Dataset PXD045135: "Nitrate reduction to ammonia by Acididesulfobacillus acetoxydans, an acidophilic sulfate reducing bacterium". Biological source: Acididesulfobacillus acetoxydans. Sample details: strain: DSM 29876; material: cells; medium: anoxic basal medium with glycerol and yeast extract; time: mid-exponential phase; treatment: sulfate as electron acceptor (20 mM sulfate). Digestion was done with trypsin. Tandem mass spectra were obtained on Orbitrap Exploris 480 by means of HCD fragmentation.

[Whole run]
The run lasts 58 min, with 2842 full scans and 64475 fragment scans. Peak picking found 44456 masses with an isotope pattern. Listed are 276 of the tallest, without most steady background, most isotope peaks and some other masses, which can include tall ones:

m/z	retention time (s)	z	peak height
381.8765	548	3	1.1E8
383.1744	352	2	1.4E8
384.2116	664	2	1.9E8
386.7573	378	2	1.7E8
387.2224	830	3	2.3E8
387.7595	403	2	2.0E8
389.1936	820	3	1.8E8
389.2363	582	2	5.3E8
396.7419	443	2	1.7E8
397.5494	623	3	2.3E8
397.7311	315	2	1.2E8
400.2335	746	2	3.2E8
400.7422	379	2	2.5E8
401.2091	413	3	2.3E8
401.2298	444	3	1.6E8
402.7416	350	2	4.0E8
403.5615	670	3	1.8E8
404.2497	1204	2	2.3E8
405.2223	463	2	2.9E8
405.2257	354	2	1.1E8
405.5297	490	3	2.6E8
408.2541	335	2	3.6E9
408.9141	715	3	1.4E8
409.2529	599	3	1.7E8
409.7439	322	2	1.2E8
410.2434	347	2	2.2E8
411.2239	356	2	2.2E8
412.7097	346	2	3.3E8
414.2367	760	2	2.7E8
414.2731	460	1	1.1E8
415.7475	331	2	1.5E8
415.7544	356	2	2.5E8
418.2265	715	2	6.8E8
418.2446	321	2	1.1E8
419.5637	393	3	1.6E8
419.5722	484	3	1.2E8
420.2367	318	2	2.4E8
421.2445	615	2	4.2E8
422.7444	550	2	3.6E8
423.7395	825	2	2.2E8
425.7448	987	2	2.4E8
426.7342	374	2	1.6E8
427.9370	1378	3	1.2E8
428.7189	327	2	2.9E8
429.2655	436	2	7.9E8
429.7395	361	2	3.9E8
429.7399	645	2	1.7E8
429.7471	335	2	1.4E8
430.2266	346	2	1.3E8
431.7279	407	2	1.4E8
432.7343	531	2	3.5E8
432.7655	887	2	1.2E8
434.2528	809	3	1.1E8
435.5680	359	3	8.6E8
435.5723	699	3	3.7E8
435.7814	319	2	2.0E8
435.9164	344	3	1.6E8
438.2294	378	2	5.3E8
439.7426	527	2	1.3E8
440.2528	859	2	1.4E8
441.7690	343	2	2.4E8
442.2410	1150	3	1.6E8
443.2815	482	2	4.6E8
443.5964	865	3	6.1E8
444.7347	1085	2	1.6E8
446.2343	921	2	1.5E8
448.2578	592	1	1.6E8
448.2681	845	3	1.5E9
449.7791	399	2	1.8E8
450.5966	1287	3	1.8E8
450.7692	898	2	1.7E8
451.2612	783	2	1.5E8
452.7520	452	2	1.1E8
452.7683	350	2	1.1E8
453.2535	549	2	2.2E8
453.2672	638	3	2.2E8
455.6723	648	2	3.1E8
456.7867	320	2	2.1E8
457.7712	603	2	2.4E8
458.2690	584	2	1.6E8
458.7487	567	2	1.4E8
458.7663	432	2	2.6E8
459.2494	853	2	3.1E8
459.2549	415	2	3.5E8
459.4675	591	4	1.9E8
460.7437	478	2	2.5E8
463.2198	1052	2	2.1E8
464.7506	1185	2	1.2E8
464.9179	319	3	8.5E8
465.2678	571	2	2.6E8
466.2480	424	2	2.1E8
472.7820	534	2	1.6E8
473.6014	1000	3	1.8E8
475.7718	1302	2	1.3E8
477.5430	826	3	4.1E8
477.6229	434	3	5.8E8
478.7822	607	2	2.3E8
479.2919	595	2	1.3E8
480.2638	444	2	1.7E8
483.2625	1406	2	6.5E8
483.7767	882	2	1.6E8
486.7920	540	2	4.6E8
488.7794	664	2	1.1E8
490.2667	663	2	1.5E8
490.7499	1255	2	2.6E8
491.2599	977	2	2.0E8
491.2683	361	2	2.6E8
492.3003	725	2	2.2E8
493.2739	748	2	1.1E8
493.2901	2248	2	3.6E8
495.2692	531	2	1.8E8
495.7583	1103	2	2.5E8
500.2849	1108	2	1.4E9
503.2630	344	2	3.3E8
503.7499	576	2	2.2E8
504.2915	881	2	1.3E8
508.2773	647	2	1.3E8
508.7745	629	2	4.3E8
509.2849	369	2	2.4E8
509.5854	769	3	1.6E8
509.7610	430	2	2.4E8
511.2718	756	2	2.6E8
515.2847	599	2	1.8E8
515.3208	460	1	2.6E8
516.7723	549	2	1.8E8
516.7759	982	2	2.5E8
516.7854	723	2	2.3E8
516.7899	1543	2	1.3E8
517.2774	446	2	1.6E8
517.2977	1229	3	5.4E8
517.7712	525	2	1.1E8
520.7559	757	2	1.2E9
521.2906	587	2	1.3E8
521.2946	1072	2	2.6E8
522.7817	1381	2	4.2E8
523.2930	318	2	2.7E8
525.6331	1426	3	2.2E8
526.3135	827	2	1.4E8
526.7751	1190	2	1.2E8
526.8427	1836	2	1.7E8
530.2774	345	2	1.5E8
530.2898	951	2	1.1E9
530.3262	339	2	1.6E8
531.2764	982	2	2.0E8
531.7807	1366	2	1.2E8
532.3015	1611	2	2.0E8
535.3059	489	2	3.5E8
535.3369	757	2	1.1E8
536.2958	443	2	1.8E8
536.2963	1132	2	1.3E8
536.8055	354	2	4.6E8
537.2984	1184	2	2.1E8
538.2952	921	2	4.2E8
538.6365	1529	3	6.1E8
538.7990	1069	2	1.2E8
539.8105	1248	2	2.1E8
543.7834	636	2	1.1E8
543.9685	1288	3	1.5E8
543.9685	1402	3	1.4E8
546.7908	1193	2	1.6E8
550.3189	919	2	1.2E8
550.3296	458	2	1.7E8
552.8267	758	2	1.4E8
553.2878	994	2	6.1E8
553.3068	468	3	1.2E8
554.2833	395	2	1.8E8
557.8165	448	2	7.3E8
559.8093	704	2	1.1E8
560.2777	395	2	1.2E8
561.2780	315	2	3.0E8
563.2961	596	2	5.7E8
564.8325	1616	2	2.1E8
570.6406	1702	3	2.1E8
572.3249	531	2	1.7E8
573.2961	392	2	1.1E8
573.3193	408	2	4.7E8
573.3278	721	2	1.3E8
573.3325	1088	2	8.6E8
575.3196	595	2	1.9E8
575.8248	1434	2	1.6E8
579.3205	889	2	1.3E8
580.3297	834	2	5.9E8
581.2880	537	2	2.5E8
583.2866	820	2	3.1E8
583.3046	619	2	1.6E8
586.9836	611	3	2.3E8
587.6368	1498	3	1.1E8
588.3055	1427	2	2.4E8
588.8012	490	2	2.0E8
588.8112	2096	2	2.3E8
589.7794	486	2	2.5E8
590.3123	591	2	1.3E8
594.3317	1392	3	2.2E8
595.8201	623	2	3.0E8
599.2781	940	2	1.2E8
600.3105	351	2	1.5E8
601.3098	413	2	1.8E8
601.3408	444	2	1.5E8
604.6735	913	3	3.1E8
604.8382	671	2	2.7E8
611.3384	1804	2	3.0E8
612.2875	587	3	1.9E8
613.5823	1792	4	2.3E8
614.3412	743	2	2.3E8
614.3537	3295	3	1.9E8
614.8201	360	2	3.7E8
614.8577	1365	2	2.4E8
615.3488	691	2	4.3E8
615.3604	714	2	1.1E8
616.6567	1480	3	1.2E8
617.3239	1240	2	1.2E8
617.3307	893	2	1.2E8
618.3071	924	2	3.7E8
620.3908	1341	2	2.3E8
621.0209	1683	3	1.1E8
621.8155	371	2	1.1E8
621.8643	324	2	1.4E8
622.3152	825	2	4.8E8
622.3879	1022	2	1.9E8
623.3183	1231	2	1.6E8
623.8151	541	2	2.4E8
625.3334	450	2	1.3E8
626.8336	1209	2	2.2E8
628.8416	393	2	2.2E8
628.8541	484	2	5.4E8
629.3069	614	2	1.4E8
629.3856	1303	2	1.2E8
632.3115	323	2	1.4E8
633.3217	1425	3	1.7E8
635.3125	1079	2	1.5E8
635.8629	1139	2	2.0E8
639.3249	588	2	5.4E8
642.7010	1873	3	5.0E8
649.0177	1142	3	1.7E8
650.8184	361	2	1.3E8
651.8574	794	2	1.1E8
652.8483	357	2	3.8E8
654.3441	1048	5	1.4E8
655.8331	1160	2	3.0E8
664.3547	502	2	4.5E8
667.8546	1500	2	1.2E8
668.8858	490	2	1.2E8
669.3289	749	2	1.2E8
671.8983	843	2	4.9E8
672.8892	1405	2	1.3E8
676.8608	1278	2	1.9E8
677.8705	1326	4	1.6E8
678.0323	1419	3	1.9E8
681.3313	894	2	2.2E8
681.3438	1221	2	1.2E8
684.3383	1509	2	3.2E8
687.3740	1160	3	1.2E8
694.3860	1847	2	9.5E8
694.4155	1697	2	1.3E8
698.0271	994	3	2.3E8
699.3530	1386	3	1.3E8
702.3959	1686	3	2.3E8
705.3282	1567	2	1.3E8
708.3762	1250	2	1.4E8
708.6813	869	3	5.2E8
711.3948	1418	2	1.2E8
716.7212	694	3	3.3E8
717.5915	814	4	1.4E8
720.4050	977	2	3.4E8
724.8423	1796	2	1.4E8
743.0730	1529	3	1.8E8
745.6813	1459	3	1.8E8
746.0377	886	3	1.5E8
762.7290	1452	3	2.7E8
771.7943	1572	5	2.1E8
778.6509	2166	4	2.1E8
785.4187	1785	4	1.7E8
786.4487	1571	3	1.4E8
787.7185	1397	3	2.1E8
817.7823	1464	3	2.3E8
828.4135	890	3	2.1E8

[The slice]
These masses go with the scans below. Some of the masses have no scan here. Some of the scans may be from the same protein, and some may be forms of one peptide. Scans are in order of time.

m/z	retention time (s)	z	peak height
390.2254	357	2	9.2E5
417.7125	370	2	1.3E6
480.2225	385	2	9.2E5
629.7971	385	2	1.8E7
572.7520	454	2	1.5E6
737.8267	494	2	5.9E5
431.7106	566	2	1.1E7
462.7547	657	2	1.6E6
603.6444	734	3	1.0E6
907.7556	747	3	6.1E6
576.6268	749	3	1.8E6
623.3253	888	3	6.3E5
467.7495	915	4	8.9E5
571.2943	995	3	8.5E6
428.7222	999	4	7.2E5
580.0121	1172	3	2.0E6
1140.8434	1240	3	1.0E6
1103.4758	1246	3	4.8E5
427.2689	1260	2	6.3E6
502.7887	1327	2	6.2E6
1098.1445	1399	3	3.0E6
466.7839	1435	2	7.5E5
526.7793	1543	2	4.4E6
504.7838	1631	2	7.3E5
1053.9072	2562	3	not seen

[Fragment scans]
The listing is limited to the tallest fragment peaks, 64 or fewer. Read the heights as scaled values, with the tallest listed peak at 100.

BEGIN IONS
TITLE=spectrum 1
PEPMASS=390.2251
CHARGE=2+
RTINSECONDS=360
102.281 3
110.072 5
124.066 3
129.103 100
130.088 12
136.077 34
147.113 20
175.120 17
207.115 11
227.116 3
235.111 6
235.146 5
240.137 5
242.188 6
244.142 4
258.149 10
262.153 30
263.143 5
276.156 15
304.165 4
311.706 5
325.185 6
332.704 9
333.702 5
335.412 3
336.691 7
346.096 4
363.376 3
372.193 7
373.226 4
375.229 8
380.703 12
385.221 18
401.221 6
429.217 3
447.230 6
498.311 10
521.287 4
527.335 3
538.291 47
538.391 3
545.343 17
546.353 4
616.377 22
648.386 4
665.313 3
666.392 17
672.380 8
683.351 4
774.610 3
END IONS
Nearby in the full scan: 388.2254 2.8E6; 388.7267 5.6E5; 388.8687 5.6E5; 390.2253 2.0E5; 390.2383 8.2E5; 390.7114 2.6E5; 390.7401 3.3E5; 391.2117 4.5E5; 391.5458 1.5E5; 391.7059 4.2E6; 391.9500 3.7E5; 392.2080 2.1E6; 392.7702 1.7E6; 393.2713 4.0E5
Matched peaks: y1 175.12 | y2 262.15 | y3 375.23 | y5 545.34 | b2 235.11 | y2-H2O 244.14 | y5-H2O 527.34 | a2 207.12
Possible sequences: {"FSGLLSR": "60%"}

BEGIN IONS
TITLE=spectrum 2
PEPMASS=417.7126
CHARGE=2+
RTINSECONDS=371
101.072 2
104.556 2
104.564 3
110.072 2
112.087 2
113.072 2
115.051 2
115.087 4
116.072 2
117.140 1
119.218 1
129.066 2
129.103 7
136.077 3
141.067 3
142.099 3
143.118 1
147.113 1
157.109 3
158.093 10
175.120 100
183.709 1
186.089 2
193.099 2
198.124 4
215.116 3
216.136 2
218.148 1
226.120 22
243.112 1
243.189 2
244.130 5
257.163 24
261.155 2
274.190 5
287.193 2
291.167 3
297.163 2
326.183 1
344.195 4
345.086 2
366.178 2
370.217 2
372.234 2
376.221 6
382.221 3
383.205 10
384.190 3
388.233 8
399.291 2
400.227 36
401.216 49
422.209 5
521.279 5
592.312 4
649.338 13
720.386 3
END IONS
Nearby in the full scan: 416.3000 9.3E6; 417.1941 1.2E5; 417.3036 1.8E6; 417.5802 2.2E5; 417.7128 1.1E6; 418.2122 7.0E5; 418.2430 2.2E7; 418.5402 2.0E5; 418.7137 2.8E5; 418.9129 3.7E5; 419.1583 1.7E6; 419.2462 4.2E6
Matched peaks: y1 147.11 | y3 291.17 | y4 422.21 | y5 521.28 | y6 592.31 | y7 649.34 | y8 720.39 | b2 115.05 | b3 186.09 | b4 243.11 | y1-H2O 129.10 | y2-H2O 216.14 | a3 158.09 | a4 215.12
Possible sequences: {"GGAGAVMGSK": "90%"}

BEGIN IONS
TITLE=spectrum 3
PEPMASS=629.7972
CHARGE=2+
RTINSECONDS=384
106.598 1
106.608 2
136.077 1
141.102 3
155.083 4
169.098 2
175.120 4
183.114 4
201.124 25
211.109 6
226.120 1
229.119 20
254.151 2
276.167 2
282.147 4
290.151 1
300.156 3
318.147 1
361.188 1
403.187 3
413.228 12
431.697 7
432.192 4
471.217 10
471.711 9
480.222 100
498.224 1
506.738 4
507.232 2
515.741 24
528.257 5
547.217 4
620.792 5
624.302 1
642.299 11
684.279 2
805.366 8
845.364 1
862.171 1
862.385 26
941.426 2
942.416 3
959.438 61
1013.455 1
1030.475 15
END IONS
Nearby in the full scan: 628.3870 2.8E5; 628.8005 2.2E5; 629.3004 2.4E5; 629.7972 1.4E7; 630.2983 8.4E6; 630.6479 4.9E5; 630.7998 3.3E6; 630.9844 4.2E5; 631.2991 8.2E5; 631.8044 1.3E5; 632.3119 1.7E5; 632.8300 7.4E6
Matched peaks: y1 175.12 | y2 276.17 | y3 413.23 | y4 528.26 | y5 642.30 | y6 805.37 | y6²⁺ 403.19 | y7 862.39 | y7²⁺ 431.70 | y8 959.44 | y8²⁺ 480.22 | y9 1030.48 | y9²⁺ 515.74 | b2 229.12 | b3 300.16 | y7-NH3 845.36 | y8-H2O 941.43 | y8-NH3 942.42 | y8-H2O²⁺ 471.22 | y8-NH3²⁺ 471.71 | y9-NH3 1013.46 | y9-H2O²⁺ 506.74 | y9-NH3²⁺ 507.23 | b2-H2O 211.11 | b3-H2O 282.15 | a2 201.12 | prec-H2O²⁺ 620.79 | int AP-CO 141.10 | int PG 155.08 | int AP 169.10 | int APG 226.12 | int PGY 318.15 | int PGYN 432.19 | int PGYND 547.22 | int PGYNDH 684.28 | imm(Y) 136.08
Possible sequences: {"EVAPGYNDHTR": "99%"}

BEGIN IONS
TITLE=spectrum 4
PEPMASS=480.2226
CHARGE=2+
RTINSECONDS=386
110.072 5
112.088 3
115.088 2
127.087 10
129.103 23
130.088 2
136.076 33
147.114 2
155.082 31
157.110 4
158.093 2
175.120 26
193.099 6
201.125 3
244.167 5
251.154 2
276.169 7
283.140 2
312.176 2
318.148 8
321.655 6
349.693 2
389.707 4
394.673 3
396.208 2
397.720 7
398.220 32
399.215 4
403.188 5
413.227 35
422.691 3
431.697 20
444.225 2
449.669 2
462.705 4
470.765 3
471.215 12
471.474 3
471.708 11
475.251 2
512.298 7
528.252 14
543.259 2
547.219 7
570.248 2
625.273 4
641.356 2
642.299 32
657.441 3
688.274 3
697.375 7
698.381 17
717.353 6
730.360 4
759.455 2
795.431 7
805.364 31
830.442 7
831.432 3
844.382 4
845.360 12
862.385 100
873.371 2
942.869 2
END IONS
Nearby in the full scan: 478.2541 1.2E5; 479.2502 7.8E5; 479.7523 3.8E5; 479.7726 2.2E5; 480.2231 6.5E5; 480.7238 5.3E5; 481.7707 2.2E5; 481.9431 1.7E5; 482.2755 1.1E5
Relative to scan 3, this peptide measures about 299.15 Da lighter. The two peak together, so the shorter may have broken off the longer in the ion source. Shared peaks include scan 3's y2, y3, y4, y5, y6, y6²⁺, y7 and y7²⁺.
Matched peaks: y1 175.12 | y2 276.17 | y3 413.23 | y4 528.25 | y5 642.30 | y5²⁺ 321.66 | y6 805.36 | y6²⁺ 403.19 | y7 862.39 | y7²⁺ 431.70 | b2 155.08 | b3 318.15 | b5 547.22 | y1-H2O 157.11 | y1-NH3 158.09 | y5-NH3 625.27 | y6-NH3²⁺ 394.67 | y7-H2O 844.38 | y7-NH3 845.36 | y7-H2O²⁺ 422.69 | a2 127.09 | prec-H2O²⁺ 471.22 | prec-NH3²⁺ 471.71 | imm(H) 110.07 | imm(R-NH3) 112.09 | imm(Y) 136.08
Possible sequences: {"PGYNDHTR": "99%"}

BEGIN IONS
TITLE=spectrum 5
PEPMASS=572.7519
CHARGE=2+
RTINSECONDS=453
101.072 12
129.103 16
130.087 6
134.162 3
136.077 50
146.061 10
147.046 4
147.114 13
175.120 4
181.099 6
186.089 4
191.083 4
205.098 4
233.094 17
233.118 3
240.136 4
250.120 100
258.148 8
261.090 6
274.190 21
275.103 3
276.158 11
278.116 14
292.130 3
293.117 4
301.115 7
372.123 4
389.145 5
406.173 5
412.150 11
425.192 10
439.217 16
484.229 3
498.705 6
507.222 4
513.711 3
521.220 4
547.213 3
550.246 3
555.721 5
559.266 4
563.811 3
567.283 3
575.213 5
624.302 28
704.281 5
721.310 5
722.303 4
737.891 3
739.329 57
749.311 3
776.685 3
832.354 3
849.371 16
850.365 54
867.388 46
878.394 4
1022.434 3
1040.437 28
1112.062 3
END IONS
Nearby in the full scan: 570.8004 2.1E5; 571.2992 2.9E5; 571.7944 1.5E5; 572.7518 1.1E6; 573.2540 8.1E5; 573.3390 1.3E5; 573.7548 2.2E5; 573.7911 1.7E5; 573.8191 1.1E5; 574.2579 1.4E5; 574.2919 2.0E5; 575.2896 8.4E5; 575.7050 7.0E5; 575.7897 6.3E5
Matched peaks: y1 147.11 | y2 276.16 | y3 439.22 | y4 567.28 | y5 624.30 | y6 739.33 | y7 867.39 | b2 278.12 | b3 406.17 | y1-H2O 129.10 | y1-NH3 130.09 | y2-H2O 258.15 | y4-NH3 550.25 | y6-H2O 721.31 | y6-NH3 722.30 | y7-H2O 849.37 | y7-NH3 850.37 | y7-H2O²⁺ 425.19 | y8-NH3²⁺ 507.22 | b2-NH3 261.09 | b3-NH3 389.15 | a2 250.12 | int GQ 186.09 | int YE-H2O 275.10 | int YQ 292.13 | int YE 293.12 | int QDG 301.12 | imm(Q) 101.07 | imm(Y) 136.08
Possible sequences: {"NYQDGQYEK": "99%"}

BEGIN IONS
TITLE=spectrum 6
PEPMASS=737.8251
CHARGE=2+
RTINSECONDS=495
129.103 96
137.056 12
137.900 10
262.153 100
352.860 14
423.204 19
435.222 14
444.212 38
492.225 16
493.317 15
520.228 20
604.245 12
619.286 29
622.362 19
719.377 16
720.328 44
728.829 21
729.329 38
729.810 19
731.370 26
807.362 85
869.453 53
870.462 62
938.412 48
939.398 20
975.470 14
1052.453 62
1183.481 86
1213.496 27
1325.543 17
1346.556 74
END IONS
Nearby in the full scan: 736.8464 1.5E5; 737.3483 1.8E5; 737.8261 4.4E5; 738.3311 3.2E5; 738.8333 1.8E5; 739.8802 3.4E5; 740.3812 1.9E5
Matched peaks: y2 262.15 | y6 619.29 | y7 720.33 | y8 807.36 | y9 938.41 | y10 1052.45 | y11 1183.48 | y12 1346.56 | b3 423.20 | b11 1213.50 | b4-NH3 520.23 | prec-H2O²⁺ 728.83 | prec-NH3²⁺ 729.33
Possible sequences: {"KYMNMSTGQGDSR": "99%"}

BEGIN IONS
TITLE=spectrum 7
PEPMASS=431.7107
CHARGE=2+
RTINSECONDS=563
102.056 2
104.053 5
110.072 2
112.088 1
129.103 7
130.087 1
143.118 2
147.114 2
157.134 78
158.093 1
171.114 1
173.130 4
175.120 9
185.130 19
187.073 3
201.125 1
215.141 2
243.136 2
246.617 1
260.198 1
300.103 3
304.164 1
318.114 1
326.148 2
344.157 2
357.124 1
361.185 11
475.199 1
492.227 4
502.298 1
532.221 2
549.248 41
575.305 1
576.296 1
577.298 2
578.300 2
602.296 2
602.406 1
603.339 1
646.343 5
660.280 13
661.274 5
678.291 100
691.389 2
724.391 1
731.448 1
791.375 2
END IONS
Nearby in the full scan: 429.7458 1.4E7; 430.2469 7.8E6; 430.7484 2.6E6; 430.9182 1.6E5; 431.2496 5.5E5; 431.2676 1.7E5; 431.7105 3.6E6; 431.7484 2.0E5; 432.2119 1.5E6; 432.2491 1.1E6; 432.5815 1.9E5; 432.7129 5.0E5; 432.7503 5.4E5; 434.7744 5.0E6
Matched peaks: y1 175.12 | y2 304.16 | y3 361.19 | y4 492.23 | y4²⁺ 246.62 | y5 549.25 | y6 678.29 | y7 791.38 | b2 185.13 | y1-NH3 158.09 | y3-NH3 344.16 | y4-NH3 475.20 | y5-NH3 532.22 | y6-H2O 660.28 | a2 157.13 | int EG 187.07 | int IE-CO 215.14 | int IE 243.14 | int EGM-H2O 300.10 | int EGM 318.11 | imm(E) 102.06 | imm(M) 104.05 | imm(R-NH3) 112.09
Possible sequences: {"AIEGMGER": "99%"}

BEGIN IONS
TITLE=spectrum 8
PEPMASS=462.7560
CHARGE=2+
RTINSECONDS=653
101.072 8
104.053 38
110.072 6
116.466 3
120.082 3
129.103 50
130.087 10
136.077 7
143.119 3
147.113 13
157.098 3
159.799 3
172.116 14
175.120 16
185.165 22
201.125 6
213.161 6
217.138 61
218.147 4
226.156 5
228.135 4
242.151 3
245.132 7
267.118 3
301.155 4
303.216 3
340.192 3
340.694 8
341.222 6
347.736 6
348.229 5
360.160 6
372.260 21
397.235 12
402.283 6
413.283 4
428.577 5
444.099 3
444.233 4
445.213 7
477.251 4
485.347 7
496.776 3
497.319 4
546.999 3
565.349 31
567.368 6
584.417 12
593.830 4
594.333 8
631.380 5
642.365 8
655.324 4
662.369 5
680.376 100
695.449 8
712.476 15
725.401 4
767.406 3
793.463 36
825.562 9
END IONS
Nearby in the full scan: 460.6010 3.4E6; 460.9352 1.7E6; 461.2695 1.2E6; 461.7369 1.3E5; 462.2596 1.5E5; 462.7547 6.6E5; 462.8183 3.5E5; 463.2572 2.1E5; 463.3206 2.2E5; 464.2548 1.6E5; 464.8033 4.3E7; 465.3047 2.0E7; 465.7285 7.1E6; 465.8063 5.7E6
Matched peaks: y1 175.12 | y2 303.22 | y3 402.28 | y4 565.35 | y5 680.38 | y5²⁺ 340.69 | y6 793.46 | y6²⁺ 397.24 | b2 245.13 | b3 360.16 | y5-H2O 662.37 | a2 217.14 | imm(M) 104.05 | imm(Y) 136.08
Possible sequences: {"MLDYVKR": "99%"}
Probably mixed in: VLQVLPKK (2+, m/z 462.82): y1 147.11 | b2 213.16 | b3 341.22 | y3 372.26 | y4 485.35 | y5 584.42 | y6 712.48 | y7 825.56

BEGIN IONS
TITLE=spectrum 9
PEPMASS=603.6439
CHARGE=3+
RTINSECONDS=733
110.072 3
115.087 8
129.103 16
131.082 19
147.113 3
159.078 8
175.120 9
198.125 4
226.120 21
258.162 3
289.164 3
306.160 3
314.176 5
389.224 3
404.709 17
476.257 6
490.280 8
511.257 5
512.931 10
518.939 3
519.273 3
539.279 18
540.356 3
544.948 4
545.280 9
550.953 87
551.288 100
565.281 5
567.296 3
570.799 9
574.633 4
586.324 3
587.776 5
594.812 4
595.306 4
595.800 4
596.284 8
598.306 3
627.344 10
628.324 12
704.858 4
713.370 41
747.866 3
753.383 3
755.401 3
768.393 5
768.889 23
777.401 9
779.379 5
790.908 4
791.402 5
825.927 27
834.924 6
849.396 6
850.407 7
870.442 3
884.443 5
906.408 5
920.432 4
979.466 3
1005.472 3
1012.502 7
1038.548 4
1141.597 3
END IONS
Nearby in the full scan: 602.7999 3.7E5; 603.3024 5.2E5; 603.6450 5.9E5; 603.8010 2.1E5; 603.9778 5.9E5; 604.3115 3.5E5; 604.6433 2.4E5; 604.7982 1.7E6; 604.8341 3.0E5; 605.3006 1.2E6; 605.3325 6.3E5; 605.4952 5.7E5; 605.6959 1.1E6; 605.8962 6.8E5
Matched peaks: y1 175.12 | y2 306.16 | y4 490.28 | y5 627.34 | y5²⁺ 314.18 | y6 755.40 | y7 884.44 | y8 1012.50 | y9²⁺ 570.80 | y10²⁺ 628.32 | y12²⁺ 713.37 | y13²⁺ 777.40 | y14²⁺ 825.93 | y14³⁺ 550.95 | y15³⁺ 574.63 | b2 159.08 | y12-NH3²⁺ 704.86 | y13-H2O²⁺ 768.39 | y13-NH3²⁺ 768.89 | a2 131.08 | int PQGLD 511.26 | imm(H) 110.07 | y14³⁺ M+1 551.29
Possible sequences: {"SAPQGLDKQEQHALMR": "99%"}

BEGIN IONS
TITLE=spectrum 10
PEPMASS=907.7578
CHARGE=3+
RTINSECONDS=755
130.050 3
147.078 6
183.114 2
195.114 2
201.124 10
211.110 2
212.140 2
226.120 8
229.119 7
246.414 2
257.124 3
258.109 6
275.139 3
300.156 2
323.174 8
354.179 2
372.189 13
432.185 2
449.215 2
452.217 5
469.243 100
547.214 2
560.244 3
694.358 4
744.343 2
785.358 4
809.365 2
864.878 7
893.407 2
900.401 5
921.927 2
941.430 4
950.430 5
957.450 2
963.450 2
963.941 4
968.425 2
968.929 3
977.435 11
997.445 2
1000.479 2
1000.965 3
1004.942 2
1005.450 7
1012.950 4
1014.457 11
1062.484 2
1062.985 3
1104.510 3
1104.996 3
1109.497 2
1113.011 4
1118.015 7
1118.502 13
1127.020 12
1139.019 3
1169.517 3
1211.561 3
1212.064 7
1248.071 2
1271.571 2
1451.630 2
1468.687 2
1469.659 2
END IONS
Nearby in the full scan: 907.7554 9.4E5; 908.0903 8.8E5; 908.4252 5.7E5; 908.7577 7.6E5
Compared with scan 3, the neutral mass is about 1462.67 Da heavier. The peaks in common include scan 3's b2 and b3. Shifted by that mass, divided by the ion's charge: scan 3's y8²⁺ to 1211.56 (y21²⁺ here).
Matched peaks: y1 147.08 | y2 275.14 | y3 372.19 | y4 469.24 | y6 694.36 | y21²⁺ 1211.56 | b2 229.12 | b3 300.16 | b13 1468.69 | b16²⁺ 893.41 | b17²⁺ 950.43 | b18²⁺ 1014.46 | b19²⁺ 1062.99 | b20²⁺ 1127.02 | y1-NH3 130.05 | y2-H2O 257.12 | y2-NH3 258.11 | y3-H2O 354.18 | y4-NH3 452.22 | b2-H2O 211.11 | b13-NH3 1451.63 | b17-H2O²⁺ 941.43 | b18-H2O²⁺ 1005.45 | b20-H2O²⁺ 1118.02 | b20-NH3²⁺ 1118.50 | a2 201.12 | int PP 195.11 | int QP 226.12 | int PQP 323.17 | y21²⁺ M+1 1212.06
Possible sequences: {"EVAPGYNDHTRNNPGYNQPQPPQQ": "90%"}

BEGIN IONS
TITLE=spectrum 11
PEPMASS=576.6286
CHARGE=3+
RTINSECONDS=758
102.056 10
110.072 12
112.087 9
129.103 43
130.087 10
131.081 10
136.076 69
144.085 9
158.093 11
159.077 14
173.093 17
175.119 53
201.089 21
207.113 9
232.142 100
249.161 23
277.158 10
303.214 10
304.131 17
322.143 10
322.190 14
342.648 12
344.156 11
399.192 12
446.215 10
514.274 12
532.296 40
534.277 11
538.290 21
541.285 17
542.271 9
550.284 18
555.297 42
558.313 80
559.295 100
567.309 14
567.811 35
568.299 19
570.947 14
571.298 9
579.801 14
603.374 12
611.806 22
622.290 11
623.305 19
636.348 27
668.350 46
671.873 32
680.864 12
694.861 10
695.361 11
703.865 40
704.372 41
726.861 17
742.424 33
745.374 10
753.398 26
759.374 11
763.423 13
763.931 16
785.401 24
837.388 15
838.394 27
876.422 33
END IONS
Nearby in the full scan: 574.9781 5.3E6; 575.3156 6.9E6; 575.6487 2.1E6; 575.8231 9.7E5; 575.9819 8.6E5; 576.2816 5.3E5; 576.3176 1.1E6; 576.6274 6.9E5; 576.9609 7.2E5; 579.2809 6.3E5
Matched peaks: y1 175.12 | y2 303.21 | y9²⁺ 538.29 | y10²⁺ 611.81 | y11²⁺ 668.35 | y12²⁺ 703.87 | y13²⁺ 785.40 | b2 159.08 | b3 322.14 | y1-NH3 158.09 | y11-CH4SO²⁺ 636.35 | y12-H2O²⁺ 694.86 | y12-NH3²⁺ 695.36 | y13-CH4SO²⁺ 753.40 | b3-H2O 304.13 | a2 131.08 | prec-NH3³⁺ 570.95 | imm(E) 102.06 | imm(R-NH3) 112.09 | imm(Y) 136.08 | y12²⁺ M+1 704.37
Possible sequences: {"GTYALM[+15.9949]GRPGFEEKR": "99%"}

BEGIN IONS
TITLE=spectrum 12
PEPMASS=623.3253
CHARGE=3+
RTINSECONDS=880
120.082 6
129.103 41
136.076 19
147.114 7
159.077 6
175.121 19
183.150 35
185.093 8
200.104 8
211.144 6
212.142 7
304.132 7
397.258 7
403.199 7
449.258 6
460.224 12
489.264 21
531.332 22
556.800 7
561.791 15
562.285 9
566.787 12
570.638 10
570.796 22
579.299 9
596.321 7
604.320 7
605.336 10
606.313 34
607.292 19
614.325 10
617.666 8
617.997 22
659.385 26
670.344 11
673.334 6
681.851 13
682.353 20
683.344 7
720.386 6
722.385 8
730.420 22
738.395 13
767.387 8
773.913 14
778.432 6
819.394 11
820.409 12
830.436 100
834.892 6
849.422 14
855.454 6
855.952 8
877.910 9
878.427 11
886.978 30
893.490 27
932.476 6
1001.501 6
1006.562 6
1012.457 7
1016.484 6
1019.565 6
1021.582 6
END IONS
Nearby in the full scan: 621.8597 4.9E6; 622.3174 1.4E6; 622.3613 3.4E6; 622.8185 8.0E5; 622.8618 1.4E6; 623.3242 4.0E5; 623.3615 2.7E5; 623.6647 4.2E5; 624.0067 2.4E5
Relative to scan 11, this peptide measures about 140.09 Da heavier. Recurring here: that scan's b2 and y1. Moved by the same mass, divided by the ion's charge: scan 11's y10²⁺ to 681.85 (y11²⁺ here), y11²⁺ to 738.40 (y12²⁺ here), y12²⁺ to 773.91 (y13²⁺ here), y13²⁺ to 855.45 (y14²⁺ here).
Matched peaks: y1 175.12 | y11²⁺ 681.85 | y12²⁺ 738.40 | y13²⁺ 773.91 | y14²⁺ 855.45 | y14³⁺ 570.64 | y15³⁺ 604.32 | b2 159.08 | y8-NH3 1001.50 | y11-NH3²⁺ 673.33 | b3-H2O 304.13 | imm(F) 120.08 | imm(Y) 136.08 | y11²⁺ M+1 682.35 | y14²⁺ M+1 855.95
Possible sequences: {"GTYALMGRPGFEEKRR": "90%"}

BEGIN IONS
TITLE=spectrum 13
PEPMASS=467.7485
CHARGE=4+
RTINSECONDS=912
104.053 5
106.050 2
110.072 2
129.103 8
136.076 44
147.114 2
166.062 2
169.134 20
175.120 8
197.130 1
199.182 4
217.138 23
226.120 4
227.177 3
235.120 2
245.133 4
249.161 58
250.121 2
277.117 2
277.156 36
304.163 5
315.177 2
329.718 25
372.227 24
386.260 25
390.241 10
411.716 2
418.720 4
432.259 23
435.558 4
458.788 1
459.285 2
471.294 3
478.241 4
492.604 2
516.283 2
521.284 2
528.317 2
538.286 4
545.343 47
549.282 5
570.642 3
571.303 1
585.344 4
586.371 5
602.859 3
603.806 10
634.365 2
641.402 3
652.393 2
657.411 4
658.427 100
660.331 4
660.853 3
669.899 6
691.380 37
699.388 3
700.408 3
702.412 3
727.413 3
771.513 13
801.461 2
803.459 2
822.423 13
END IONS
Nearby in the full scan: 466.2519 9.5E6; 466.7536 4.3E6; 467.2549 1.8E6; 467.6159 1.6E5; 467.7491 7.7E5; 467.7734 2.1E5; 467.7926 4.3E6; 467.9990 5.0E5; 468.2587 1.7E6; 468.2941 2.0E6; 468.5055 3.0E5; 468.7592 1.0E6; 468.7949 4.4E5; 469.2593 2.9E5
Matched peaks: y1 175.12 | y3 432.26 | y9²⁺ 538.29 | y10²⁺ 603.81 | b3 315.18 | b4 478.24 | b5 549.28 | a5 521.28 | imm(M) 104.05 | imm(Y) 136.08
Possible sequences: {"RGTYALMGRPGFEEKR": "90%"}
Probably mixed in: YLLLKER (2+, m/z 467.79): b2 277.16 | y2 304.16 | b3 390.24 | y4 545.34 | y5 658.43 | y6 771.51

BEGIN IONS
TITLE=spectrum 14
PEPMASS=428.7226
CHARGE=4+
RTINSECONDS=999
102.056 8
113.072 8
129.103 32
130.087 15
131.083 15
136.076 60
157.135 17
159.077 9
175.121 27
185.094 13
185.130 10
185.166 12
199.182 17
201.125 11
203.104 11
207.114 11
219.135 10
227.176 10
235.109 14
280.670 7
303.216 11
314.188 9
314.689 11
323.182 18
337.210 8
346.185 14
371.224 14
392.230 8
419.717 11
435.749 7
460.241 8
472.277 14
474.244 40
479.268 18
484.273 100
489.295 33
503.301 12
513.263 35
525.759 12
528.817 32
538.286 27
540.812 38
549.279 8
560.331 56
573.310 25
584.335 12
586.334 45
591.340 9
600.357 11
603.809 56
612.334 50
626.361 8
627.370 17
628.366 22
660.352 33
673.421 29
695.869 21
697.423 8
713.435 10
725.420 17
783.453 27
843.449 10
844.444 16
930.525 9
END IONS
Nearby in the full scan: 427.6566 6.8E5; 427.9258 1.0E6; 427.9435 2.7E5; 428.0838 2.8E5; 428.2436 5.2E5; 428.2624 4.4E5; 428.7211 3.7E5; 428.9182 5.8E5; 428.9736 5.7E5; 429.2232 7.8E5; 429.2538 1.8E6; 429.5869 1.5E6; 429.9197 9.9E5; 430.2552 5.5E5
Against scan 11, the neutral mass is about 16.00 Da lighter. The peaks in common include scan 11's b2, y1, y2 and y9²⁺. Shifted by that mass, divided by the ion's charge: that scan's y10²⁺ to 603.81, y11²⁺ to 660.35, y12²⁺ to 695.87.
Matched peaks: y1 175.12 | y2 303.22 | y9²⁺ 538.29 | y10²⁺ 603.81 | y11²⁺ 660.35 | y12²⁺ 695.87 | b2 159.08 | b9²⁺ 474.24 | b14³⁺ 513.26 | y7-H2O 844.44 | a2 131.08 | imm(E) 102.06 | imm(Y) 136.08
Possible sequences: {"GTYALMGRPGFEEKR": "99%"}
Probably mixed in: LNKFPLVQNGR (3+, m/z 429.25): y3 346.19 | b4 503.30 | y5 573.31 | b5 600.36 | b6 713.44 | y7 783.45 | y8 930.53

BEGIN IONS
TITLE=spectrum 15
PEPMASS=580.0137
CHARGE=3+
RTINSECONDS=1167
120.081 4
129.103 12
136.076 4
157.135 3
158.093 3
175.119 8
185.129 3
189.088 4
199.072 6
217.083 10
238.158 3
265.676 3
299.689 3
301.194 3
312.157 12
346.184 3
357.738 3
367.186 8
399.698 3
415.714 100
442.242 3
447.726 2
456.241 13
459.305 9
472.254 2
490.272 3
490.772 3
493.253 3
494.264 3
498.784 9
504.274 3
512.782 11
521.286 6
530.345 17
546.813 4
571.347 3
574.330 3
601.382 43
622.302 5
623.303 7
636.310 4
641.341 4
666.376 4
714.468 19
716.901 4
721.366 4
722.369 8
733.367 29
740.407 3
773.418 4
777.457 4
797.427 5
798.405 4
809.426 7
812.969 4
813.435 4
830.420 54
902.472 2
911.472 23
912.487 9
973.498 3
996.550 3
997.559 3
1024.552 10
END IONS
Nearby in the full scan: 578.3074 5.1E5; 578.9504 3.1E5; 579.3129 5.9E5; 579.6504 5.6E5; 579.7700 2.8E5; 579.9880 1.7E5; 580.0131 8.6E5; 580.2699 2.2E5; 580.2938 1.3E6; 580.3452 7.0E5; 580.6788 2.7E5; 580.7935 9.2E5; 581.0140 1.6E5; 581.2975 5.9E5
Matched peaks: y1 175.12 | y4 459.31 | y5 530.35 | y5²⁺ 265.68 | y6 601.38 | y6²⁺ 301.19 | y7 714.47 | y7²⁺ 357.74 | y15²⁺ 777.46 | y16²⁺ 812.97 | b2 185.13 | b6 641.34 | b7 740.41 | b8 797.43 | b9 911.47 | b9²⁺ 456.24 | b10 1024.55 | b10²⁺ 512.78 | y1-NH3 158.09 | b9-NH3²⁺ 447.73 | b10-NH3²⁺ 504.27 | a2 157.14 | prec-NH3³⁺ 574.33
Possible sequences: {"IAGRQDVGNLLAAGVKR": "99%"}
Probably mixed in: DTLPPDFQAR (2+, m/z 580.29): b2 217.08 | y4 521.29 | y5 636.31 | y6 733.37 | y7 830.42

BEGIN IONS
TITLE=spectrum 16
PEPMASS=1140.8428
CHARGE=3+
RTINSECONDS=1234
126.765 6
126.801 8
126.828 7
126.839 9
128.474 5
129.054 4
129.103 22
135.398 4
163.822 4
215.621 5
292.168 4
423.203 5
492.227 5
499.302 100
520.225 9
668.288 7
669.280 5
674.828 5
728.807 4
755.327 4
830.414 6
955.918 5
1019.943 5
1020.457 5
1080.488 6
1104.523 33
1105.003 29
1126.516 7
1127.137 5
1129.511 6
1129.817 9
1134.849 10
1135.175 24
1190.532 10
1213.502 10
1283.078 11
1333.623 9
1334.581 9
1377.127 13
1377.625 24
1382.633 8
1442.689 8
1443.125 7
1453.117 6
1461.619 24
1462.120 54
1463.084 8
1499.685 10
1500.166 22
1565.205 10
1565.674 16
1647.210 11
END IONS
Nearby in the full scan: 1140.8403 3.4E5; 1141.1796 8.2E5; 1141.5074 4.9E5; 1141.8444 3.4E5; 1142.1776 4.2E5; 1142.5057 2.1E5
Matched peaks: y4 499.30 | y7 830.41 | y9 1080.49 | y13 1382.63 | y20²⁺ 1104.52 | y22²⁺ 1190.53 | y24²⁺ 1283.08 | y25²⁺ 1333.62 | y26²⁺ 1377.13 | y28²⁺ 1499.69 | y29²⁺ 1565.21 | b2 292.17 | b3 423.20 | b5 668.29 | b6 755.33 | b11 1213.50 | b13²⁺ 728.81 | b17²⁺ 955.92 | b18²⁺ 1019.94 | b27²⁺ 1461.62 | b4-NH3 520.23 | b27-NH3²⁺ 1453.12 | prec-H2O³⁺ 1134.85 | prec-NH3³⁺ 1135.18 | y26²⁺ M+1 1377.63 | b27²⁺ M+1 1462.12
Possible sequences: {"KYMNMSTGQGDSRGPWNQGSGTSYESDPNLR": "90%"}

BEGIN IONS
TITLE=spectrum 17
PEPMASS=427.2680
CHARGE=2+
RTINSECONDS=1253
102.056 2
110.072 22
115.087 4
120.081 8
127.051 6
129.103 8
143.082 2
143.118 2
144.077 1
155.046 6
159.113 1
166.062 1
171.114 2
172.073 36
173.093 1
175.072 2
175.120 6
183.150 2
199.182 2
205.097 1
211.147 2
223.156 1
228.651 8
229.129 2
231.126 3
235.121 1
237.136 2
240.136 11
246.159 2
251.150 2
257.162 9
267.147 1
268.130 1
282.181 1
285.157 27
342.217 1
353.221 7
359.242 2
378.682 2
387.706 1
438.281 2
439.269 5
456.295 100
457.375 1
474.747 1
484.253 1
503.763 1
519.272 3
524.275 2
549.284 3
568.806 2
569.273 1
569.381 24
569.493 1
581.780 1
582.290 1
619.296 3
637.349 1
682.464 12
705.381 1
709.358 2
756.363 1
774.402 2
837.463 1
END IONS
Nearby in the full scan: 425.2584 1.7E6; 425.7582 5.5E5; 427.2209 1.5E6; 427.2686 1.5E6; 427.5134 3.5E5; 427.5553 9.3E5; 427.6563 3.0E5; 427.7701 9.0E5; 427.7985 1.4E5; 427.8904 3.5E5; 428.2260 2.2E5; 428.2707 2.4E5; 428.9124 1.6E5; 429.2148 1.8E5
Matched peaks: y1 175.12 | y2 246.16 | y3 359.24 | y4 456.30 | y4²⁺ 228.65 | y5 569.38 | y6 682.46 | b2 172.07 | b3 285.16 | y2-NH3 229.13 | y3-NH3 342.22 | y4-H2O 438.28 | y4-NH3 439.27 | b2-NH3 155.05 | b3-H2O 267.15 | b3-NH3 268.13 | a2 144.08 | a3 257.16 | int LP-CO 183.15 | int LP 211.15 | int PIA 282.18
Possible sequences: {"GNLLPIAR": "99%"}

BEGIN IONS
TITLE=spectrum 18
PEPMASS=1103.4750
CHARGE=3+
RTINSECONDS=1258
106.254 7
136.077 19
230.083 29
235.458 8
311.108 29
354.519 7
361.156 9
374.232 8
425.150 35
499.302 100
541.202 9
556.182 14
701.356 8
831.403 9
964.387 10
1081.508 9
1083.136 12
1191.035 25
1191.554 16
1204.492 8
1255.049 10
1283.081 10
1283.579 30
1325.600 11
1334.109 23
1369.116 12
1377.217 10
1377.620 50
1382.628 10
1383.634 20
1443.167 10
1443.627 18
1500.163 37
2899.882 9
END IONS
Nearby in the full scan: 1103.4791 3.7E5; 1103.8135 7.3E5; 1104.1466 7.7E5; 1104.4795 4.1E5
Compared with scan 16, the neutral mass is about 112.10 Da lighter. Recurring here: scan 16's y4, y13 and y24²⁺. Moved by the same mass: scan 16's b3 to 311.11 (b2 here), b5 to 556.18 (b4 here).
Matched peaks: y4 499.30 | y6 701.36 | y12 1325.60 | y13 1382.63 | y24²⁺ 1283.08 | b2 311.11 | b3 425.15 | b4 556.18 | imm(Y) 136.08
Possible sequences: {"YM[+15.9949]NMSTGQGDSRGPWNQGSGTSYESDPNLR": "90%"}

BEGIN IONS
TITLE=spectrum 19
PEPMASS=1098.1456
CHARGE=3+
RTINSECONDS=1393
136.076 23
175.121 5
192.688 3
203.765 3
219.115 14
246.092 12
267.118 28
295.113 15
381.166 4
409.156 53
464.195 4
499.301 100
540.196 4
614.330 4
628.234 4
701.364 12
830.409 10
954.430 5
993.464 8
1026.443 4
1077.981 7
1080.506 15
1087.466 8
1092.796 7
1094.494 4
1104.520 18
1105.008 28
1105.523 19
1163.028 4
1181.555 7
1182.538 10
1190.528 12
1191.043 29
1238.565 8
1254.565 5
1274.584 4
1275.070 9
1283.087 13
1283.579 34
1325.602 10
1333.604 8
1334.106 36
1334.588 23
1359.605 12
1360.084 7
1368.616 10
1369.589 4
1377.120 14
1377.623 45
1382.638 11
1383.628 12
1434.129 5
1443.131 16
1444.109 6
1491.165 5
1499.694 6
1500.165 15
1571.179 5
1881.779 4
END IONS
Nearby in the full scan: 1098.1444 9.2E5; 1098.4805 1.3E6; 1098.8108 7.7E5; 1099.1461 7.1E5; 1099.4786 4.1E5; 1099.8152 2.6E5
Compared with scan 18, this peptide measures about 15.99 Da lighter. Shared peaks include that scan's y4, y6, y12, y13 and y24²⁺. Shifted by that mass: that scan's b2 to 295.11, b3 to 409.16, b4 to 540.20.
Matched peaks: y1 175.12 | y4 499.30 | y5 614.33 | y6 701.36 | y7 830.41 | y8 993.46 | y9 1080.51 | y10 1181.56 | y11 1238.57 | y12 1325.60 | y13 1382.64 | y17²⁺ 954.43 | y20²⁺ 1104.52 | y22²⁺ 1190.53 | y23²⁺ 1254.57 | y24²⁺ 1283.09 | y25²⁺ 1333.60 | y26²⁺ 1377.12 | b2 295.11 | b3 409.16 | b4 540.20 | y24-NH3²⁺ 1274.58 | y26-NH3²⁺ 1368.62 | y27-NH3²⁺ 1434.13 | y28-NH3²⁺ 1491.17 | a2 267.12 | a3 381.17 | int MN 246.09 | imm(Y) 136.08 | y24²⁺ M+1 1283.58
Possible sequences: {"YMNMSTGQGDSRGPWNQGSGTSYESDPNLR": "99%"}

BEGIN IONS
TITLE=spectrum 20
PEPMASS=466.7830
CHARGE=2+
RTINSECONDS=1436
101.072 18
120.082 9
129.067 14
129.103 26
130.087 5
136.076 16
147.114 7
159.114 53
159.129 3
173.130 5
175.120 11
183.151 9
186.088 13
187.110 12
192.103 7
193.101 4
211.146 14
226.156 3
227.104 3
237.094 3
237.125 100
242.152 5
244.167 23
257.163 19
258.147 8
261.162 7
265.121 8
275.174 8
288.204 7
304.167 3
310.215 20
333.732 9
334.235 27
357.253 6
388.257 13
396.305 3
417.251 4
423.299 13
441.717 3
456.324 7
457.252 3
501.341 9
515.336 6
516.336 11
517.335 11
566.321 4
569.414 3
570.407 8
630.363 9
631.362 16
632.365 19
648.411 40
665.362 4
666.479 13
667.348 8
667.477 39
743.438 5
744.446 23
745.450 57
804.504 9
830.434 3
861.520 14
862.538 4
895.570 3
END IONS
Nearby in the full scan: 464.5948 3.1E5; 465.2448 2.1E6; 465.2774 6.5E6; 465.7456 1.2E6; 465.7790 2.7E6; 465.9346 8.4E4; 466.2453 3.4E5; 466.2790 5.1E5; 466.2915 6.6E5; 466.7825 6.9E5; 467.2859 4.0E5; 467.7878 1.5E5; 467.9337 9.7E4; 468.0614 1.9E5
Matched peaks: y1 147.11 | y2 275.17 | y3 388.26 | y4 501.34 | y5 648.41 | y7 804.50 | y8 861.52 | b2 129.07 | b3 186.09 | y1-H2O 129.10 | y1-NH3 130.09 | y2-H2O 257.16 | y2-NH3 258.15 | a2 101.07 | imm(F) 120.08
Possible sequences: {"AGGVFLLQK": "99%"}

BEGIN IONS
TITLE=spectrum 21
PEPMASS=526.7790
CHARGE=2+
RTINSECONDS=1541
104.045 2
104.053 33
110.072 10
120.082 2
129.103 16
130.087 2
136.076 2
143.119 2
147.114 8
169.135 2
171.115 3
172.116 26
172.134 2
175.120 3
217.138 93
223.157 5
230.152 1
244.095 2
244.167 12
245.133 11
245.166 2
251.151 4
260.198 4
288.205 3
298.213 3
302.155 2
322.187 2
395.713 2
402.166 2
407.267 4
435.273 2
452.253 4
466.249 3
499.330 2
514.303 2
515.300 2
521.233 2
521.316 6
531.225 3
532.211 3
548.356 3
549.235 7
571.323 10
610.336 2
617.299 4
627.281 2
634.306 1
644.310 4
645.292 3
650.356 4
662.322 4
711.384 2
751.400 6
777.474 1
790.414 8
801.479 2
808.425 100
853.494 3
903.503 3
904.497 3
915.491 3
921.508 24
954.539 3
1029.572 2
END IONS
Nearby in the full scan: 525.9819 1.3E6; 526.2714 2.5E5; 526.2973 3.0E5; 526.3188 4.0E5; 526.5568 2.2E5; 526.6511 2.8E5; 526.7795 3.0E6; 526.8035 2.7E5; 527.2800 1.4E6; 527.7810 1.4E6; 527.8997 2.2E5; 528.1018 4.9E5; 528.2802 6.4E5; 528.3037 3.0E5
Matched peaks: y1 147.11 | y2 260.20 | y3 407.27 | y4 521.32 | y5 650.36 | y6 751.40 | y7 808.43 | y8 921.51 | b2 245.13 | b3 302.16 | y1-H2O 129.10 | y1-NH3 130.09 | y7-H2O 790.41 | y7-H2O²⁺ 395.71 | y8-H2O 903.50 | y8-H2O²⁺ 452.25 | a2 217.14 | int LG-CO 143.12 | int LG 171.12 | int EN 244.10 | int GTEN 402.17 | imm(M) 104.05 | imm(F) 120.08
Possible sequences: {"MLGTENFLK": "99%"}
Probably mixed in: HLALILDTKGPEIR (3+, m/z 525.98): y1 175.12 | b2 251.15 | y2 288.21 | b3 322.19 | b4 435.27 | y4 514.30 | b5 548.36 | y5 571.32 | y8 915.49

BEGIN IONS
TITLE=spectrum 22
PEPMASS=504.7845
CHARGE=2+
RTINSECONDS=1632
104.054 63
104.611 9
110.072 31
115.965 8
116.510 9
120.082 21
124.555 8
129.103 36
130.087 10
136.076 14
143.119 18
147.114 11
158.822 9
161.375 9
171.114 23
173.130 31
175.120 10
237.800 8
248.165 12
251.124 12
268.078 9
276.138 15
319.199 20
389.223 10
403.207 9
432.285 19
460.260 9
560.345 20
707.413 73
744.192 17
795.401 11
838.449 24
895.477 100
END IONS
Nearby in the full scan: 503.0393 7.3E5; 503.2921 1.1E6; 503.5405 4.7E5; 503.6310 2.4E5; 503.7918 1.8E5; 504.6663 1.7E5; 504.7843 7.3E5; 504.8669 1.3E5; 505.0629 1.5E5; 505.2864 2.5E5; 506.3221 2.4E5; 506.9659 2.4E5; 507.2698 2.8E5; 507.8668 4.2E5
Matched peaks: y1 147.11 | y2 248.17 | y3 319.20 | y4 432.29 | y5 560.35 | y6 707.41 | y7 838.45 | y8 895.48 | b2 171.11 | y1-H2O 129.10 | y1-NH3 130.09 | a2 143.12 | int FQ 276.14 | int FQL 389.22 | int FQLA 460.26 | imm(M) 104.05 | imm(F) 120.08
Possible sequences: {"LGMFQLATK": "99%"}

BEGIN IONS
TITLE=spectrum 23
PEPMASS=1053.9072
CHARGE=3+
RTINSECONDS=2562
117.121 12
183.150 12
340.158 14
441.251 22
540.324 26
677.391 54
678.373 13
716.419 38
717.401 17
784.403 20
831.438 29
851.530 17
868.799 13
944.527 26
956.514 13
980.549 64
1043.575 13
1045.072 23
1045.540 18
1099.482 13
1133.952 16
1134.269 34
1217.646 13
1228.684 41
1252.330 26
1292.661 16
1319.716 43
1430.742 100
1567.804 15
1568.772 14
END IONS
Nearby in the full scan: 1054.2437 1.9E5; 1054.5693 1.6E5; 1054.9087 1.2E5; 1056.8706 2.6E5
Matched peaks: y6 716.42 | y7 831.44 | y8 944.53 | y9 1043.58 | y11 1228.68 | b9 980.55 | b12 1319.72
Possible sequences: {"TLARPQALEPNQPLSDTVGQVLDPIMSLR": "90%"}

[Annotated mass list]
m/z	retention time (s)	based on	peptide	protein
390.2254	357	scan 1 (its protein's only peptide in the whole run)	FSGLLSR (uncertain)	Uncharacterized protein (A0A8S0X524), if the peptide is right (rests on one peptide)
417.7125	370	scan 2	GGAGAVMGSK	Aldehyde ferredoxin oxidoreductase (A0A8S0XB11)
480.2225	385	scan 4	PGYNDHTR	Catalase (A0A8S0VWA6)
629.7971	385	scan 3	EVAPGYNDHTR	Catalase (A0A8S0VWA6)
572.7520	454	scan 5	NYQDGQYEK	Aldehyde ferredoxin oxidoreductase (A0A8S0XB11)
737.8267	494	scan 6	KYMNMSTGQGDSR	Catalase (A0A8S0VWA6)
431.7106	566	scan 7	AIEGMGER	pgi
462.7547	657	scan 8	MLDYVKR	Aldehyde ferredoxin oxidoreductase (A0A8S0XB11)
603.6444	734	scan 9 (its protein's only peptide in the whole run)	SAPQGLDKQEQHALMR	Integrase (A0A8S0WAH3) (rests on one peptide)
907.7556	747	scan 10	EVAPGYNDHTRNNPGYNQPQPPQQ	Catalase (A0A8S0VWA6)
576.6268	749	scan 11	GTYALM[+15.9949]GRPGFEEKR	pgi
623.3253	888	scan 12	GTYALMGRPGFEEKRR	pgi
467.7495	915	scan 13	RGTYALMGRPGFEEKR	pgi
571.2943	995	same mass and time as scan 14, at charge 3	GTYALMGRPGFEEKR	pgi
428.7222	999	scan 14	GTYALMGRPGFEEKR	pgi
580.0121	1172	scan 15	IAGRQDVGNLLAAGVKR	Aldehyde ferredoxin oxidoreductase (A0A8S0XB11)
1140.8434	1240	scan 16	KYMNMSTGQGDSRGPWNQGSGTSYESDPNLR	Catalase (A0A8S0VWA6)
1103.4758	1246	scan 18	YM[+15.9949]NMSTGQGDSRGPWNQGSGTSYESDPNLR	Catalase (A0A8S0VWA6)
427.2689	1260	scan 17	GNLLPIAR	pgi
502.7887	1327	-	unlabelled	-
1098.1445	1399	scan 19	YMNMSTGQGDSRGPWNQGSGTSYESDPNLR	Catalase (A0A8S0VWA6)
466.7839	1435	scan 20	AGGVFLLQK	Glycosyltransferase family 36 (A0A8S0WYD3)
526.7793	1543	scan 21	MLGTENFLK	pgi
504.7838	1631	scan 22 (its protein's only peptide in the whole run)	LGMFQLATK	HTH-type transcriptional regulatory protein TyrR (A0A8S0WX87) (rests on one peptide)
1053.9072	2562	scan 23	TLARPQALEPNQPLSDTVGQVLDPIMSLR	Glycosyltransferase family 36 (A0A8S0WYD3)

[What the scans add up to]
- Scans 2, 5, 8 and 15: 4 peptides of Aldehyde ferredoxin oxidoreductase (DEACI_1279, A0A8S0XB11). These scans cover residues 186-195, 259-267 and 373-396 of its 599 residues.
- Scans 3, 4, 6, 10, 16, 18 and 19: 6 peptides of Catalase (DEACI_1296, A0A8S0VWA6). These scans cover residues 195-225 and 243-266 of its 266 residues.
- Scans 7, 11, 12, 13, 14, 17 and 21: 6 peptides of Glucose-6-phosphate isomerase (pgi, A0A8S0XBH7). These scans cover residues 1-9, 189-196 and 440-464 of its 468 residues.
- Scans 20 and 23: 2 peptides of Glycosyltransferase family 36 (DEACI_2088, A0A8S0WYD3). These scans cover residues 1868-1896 and 2072-2080 of its 3060 residues.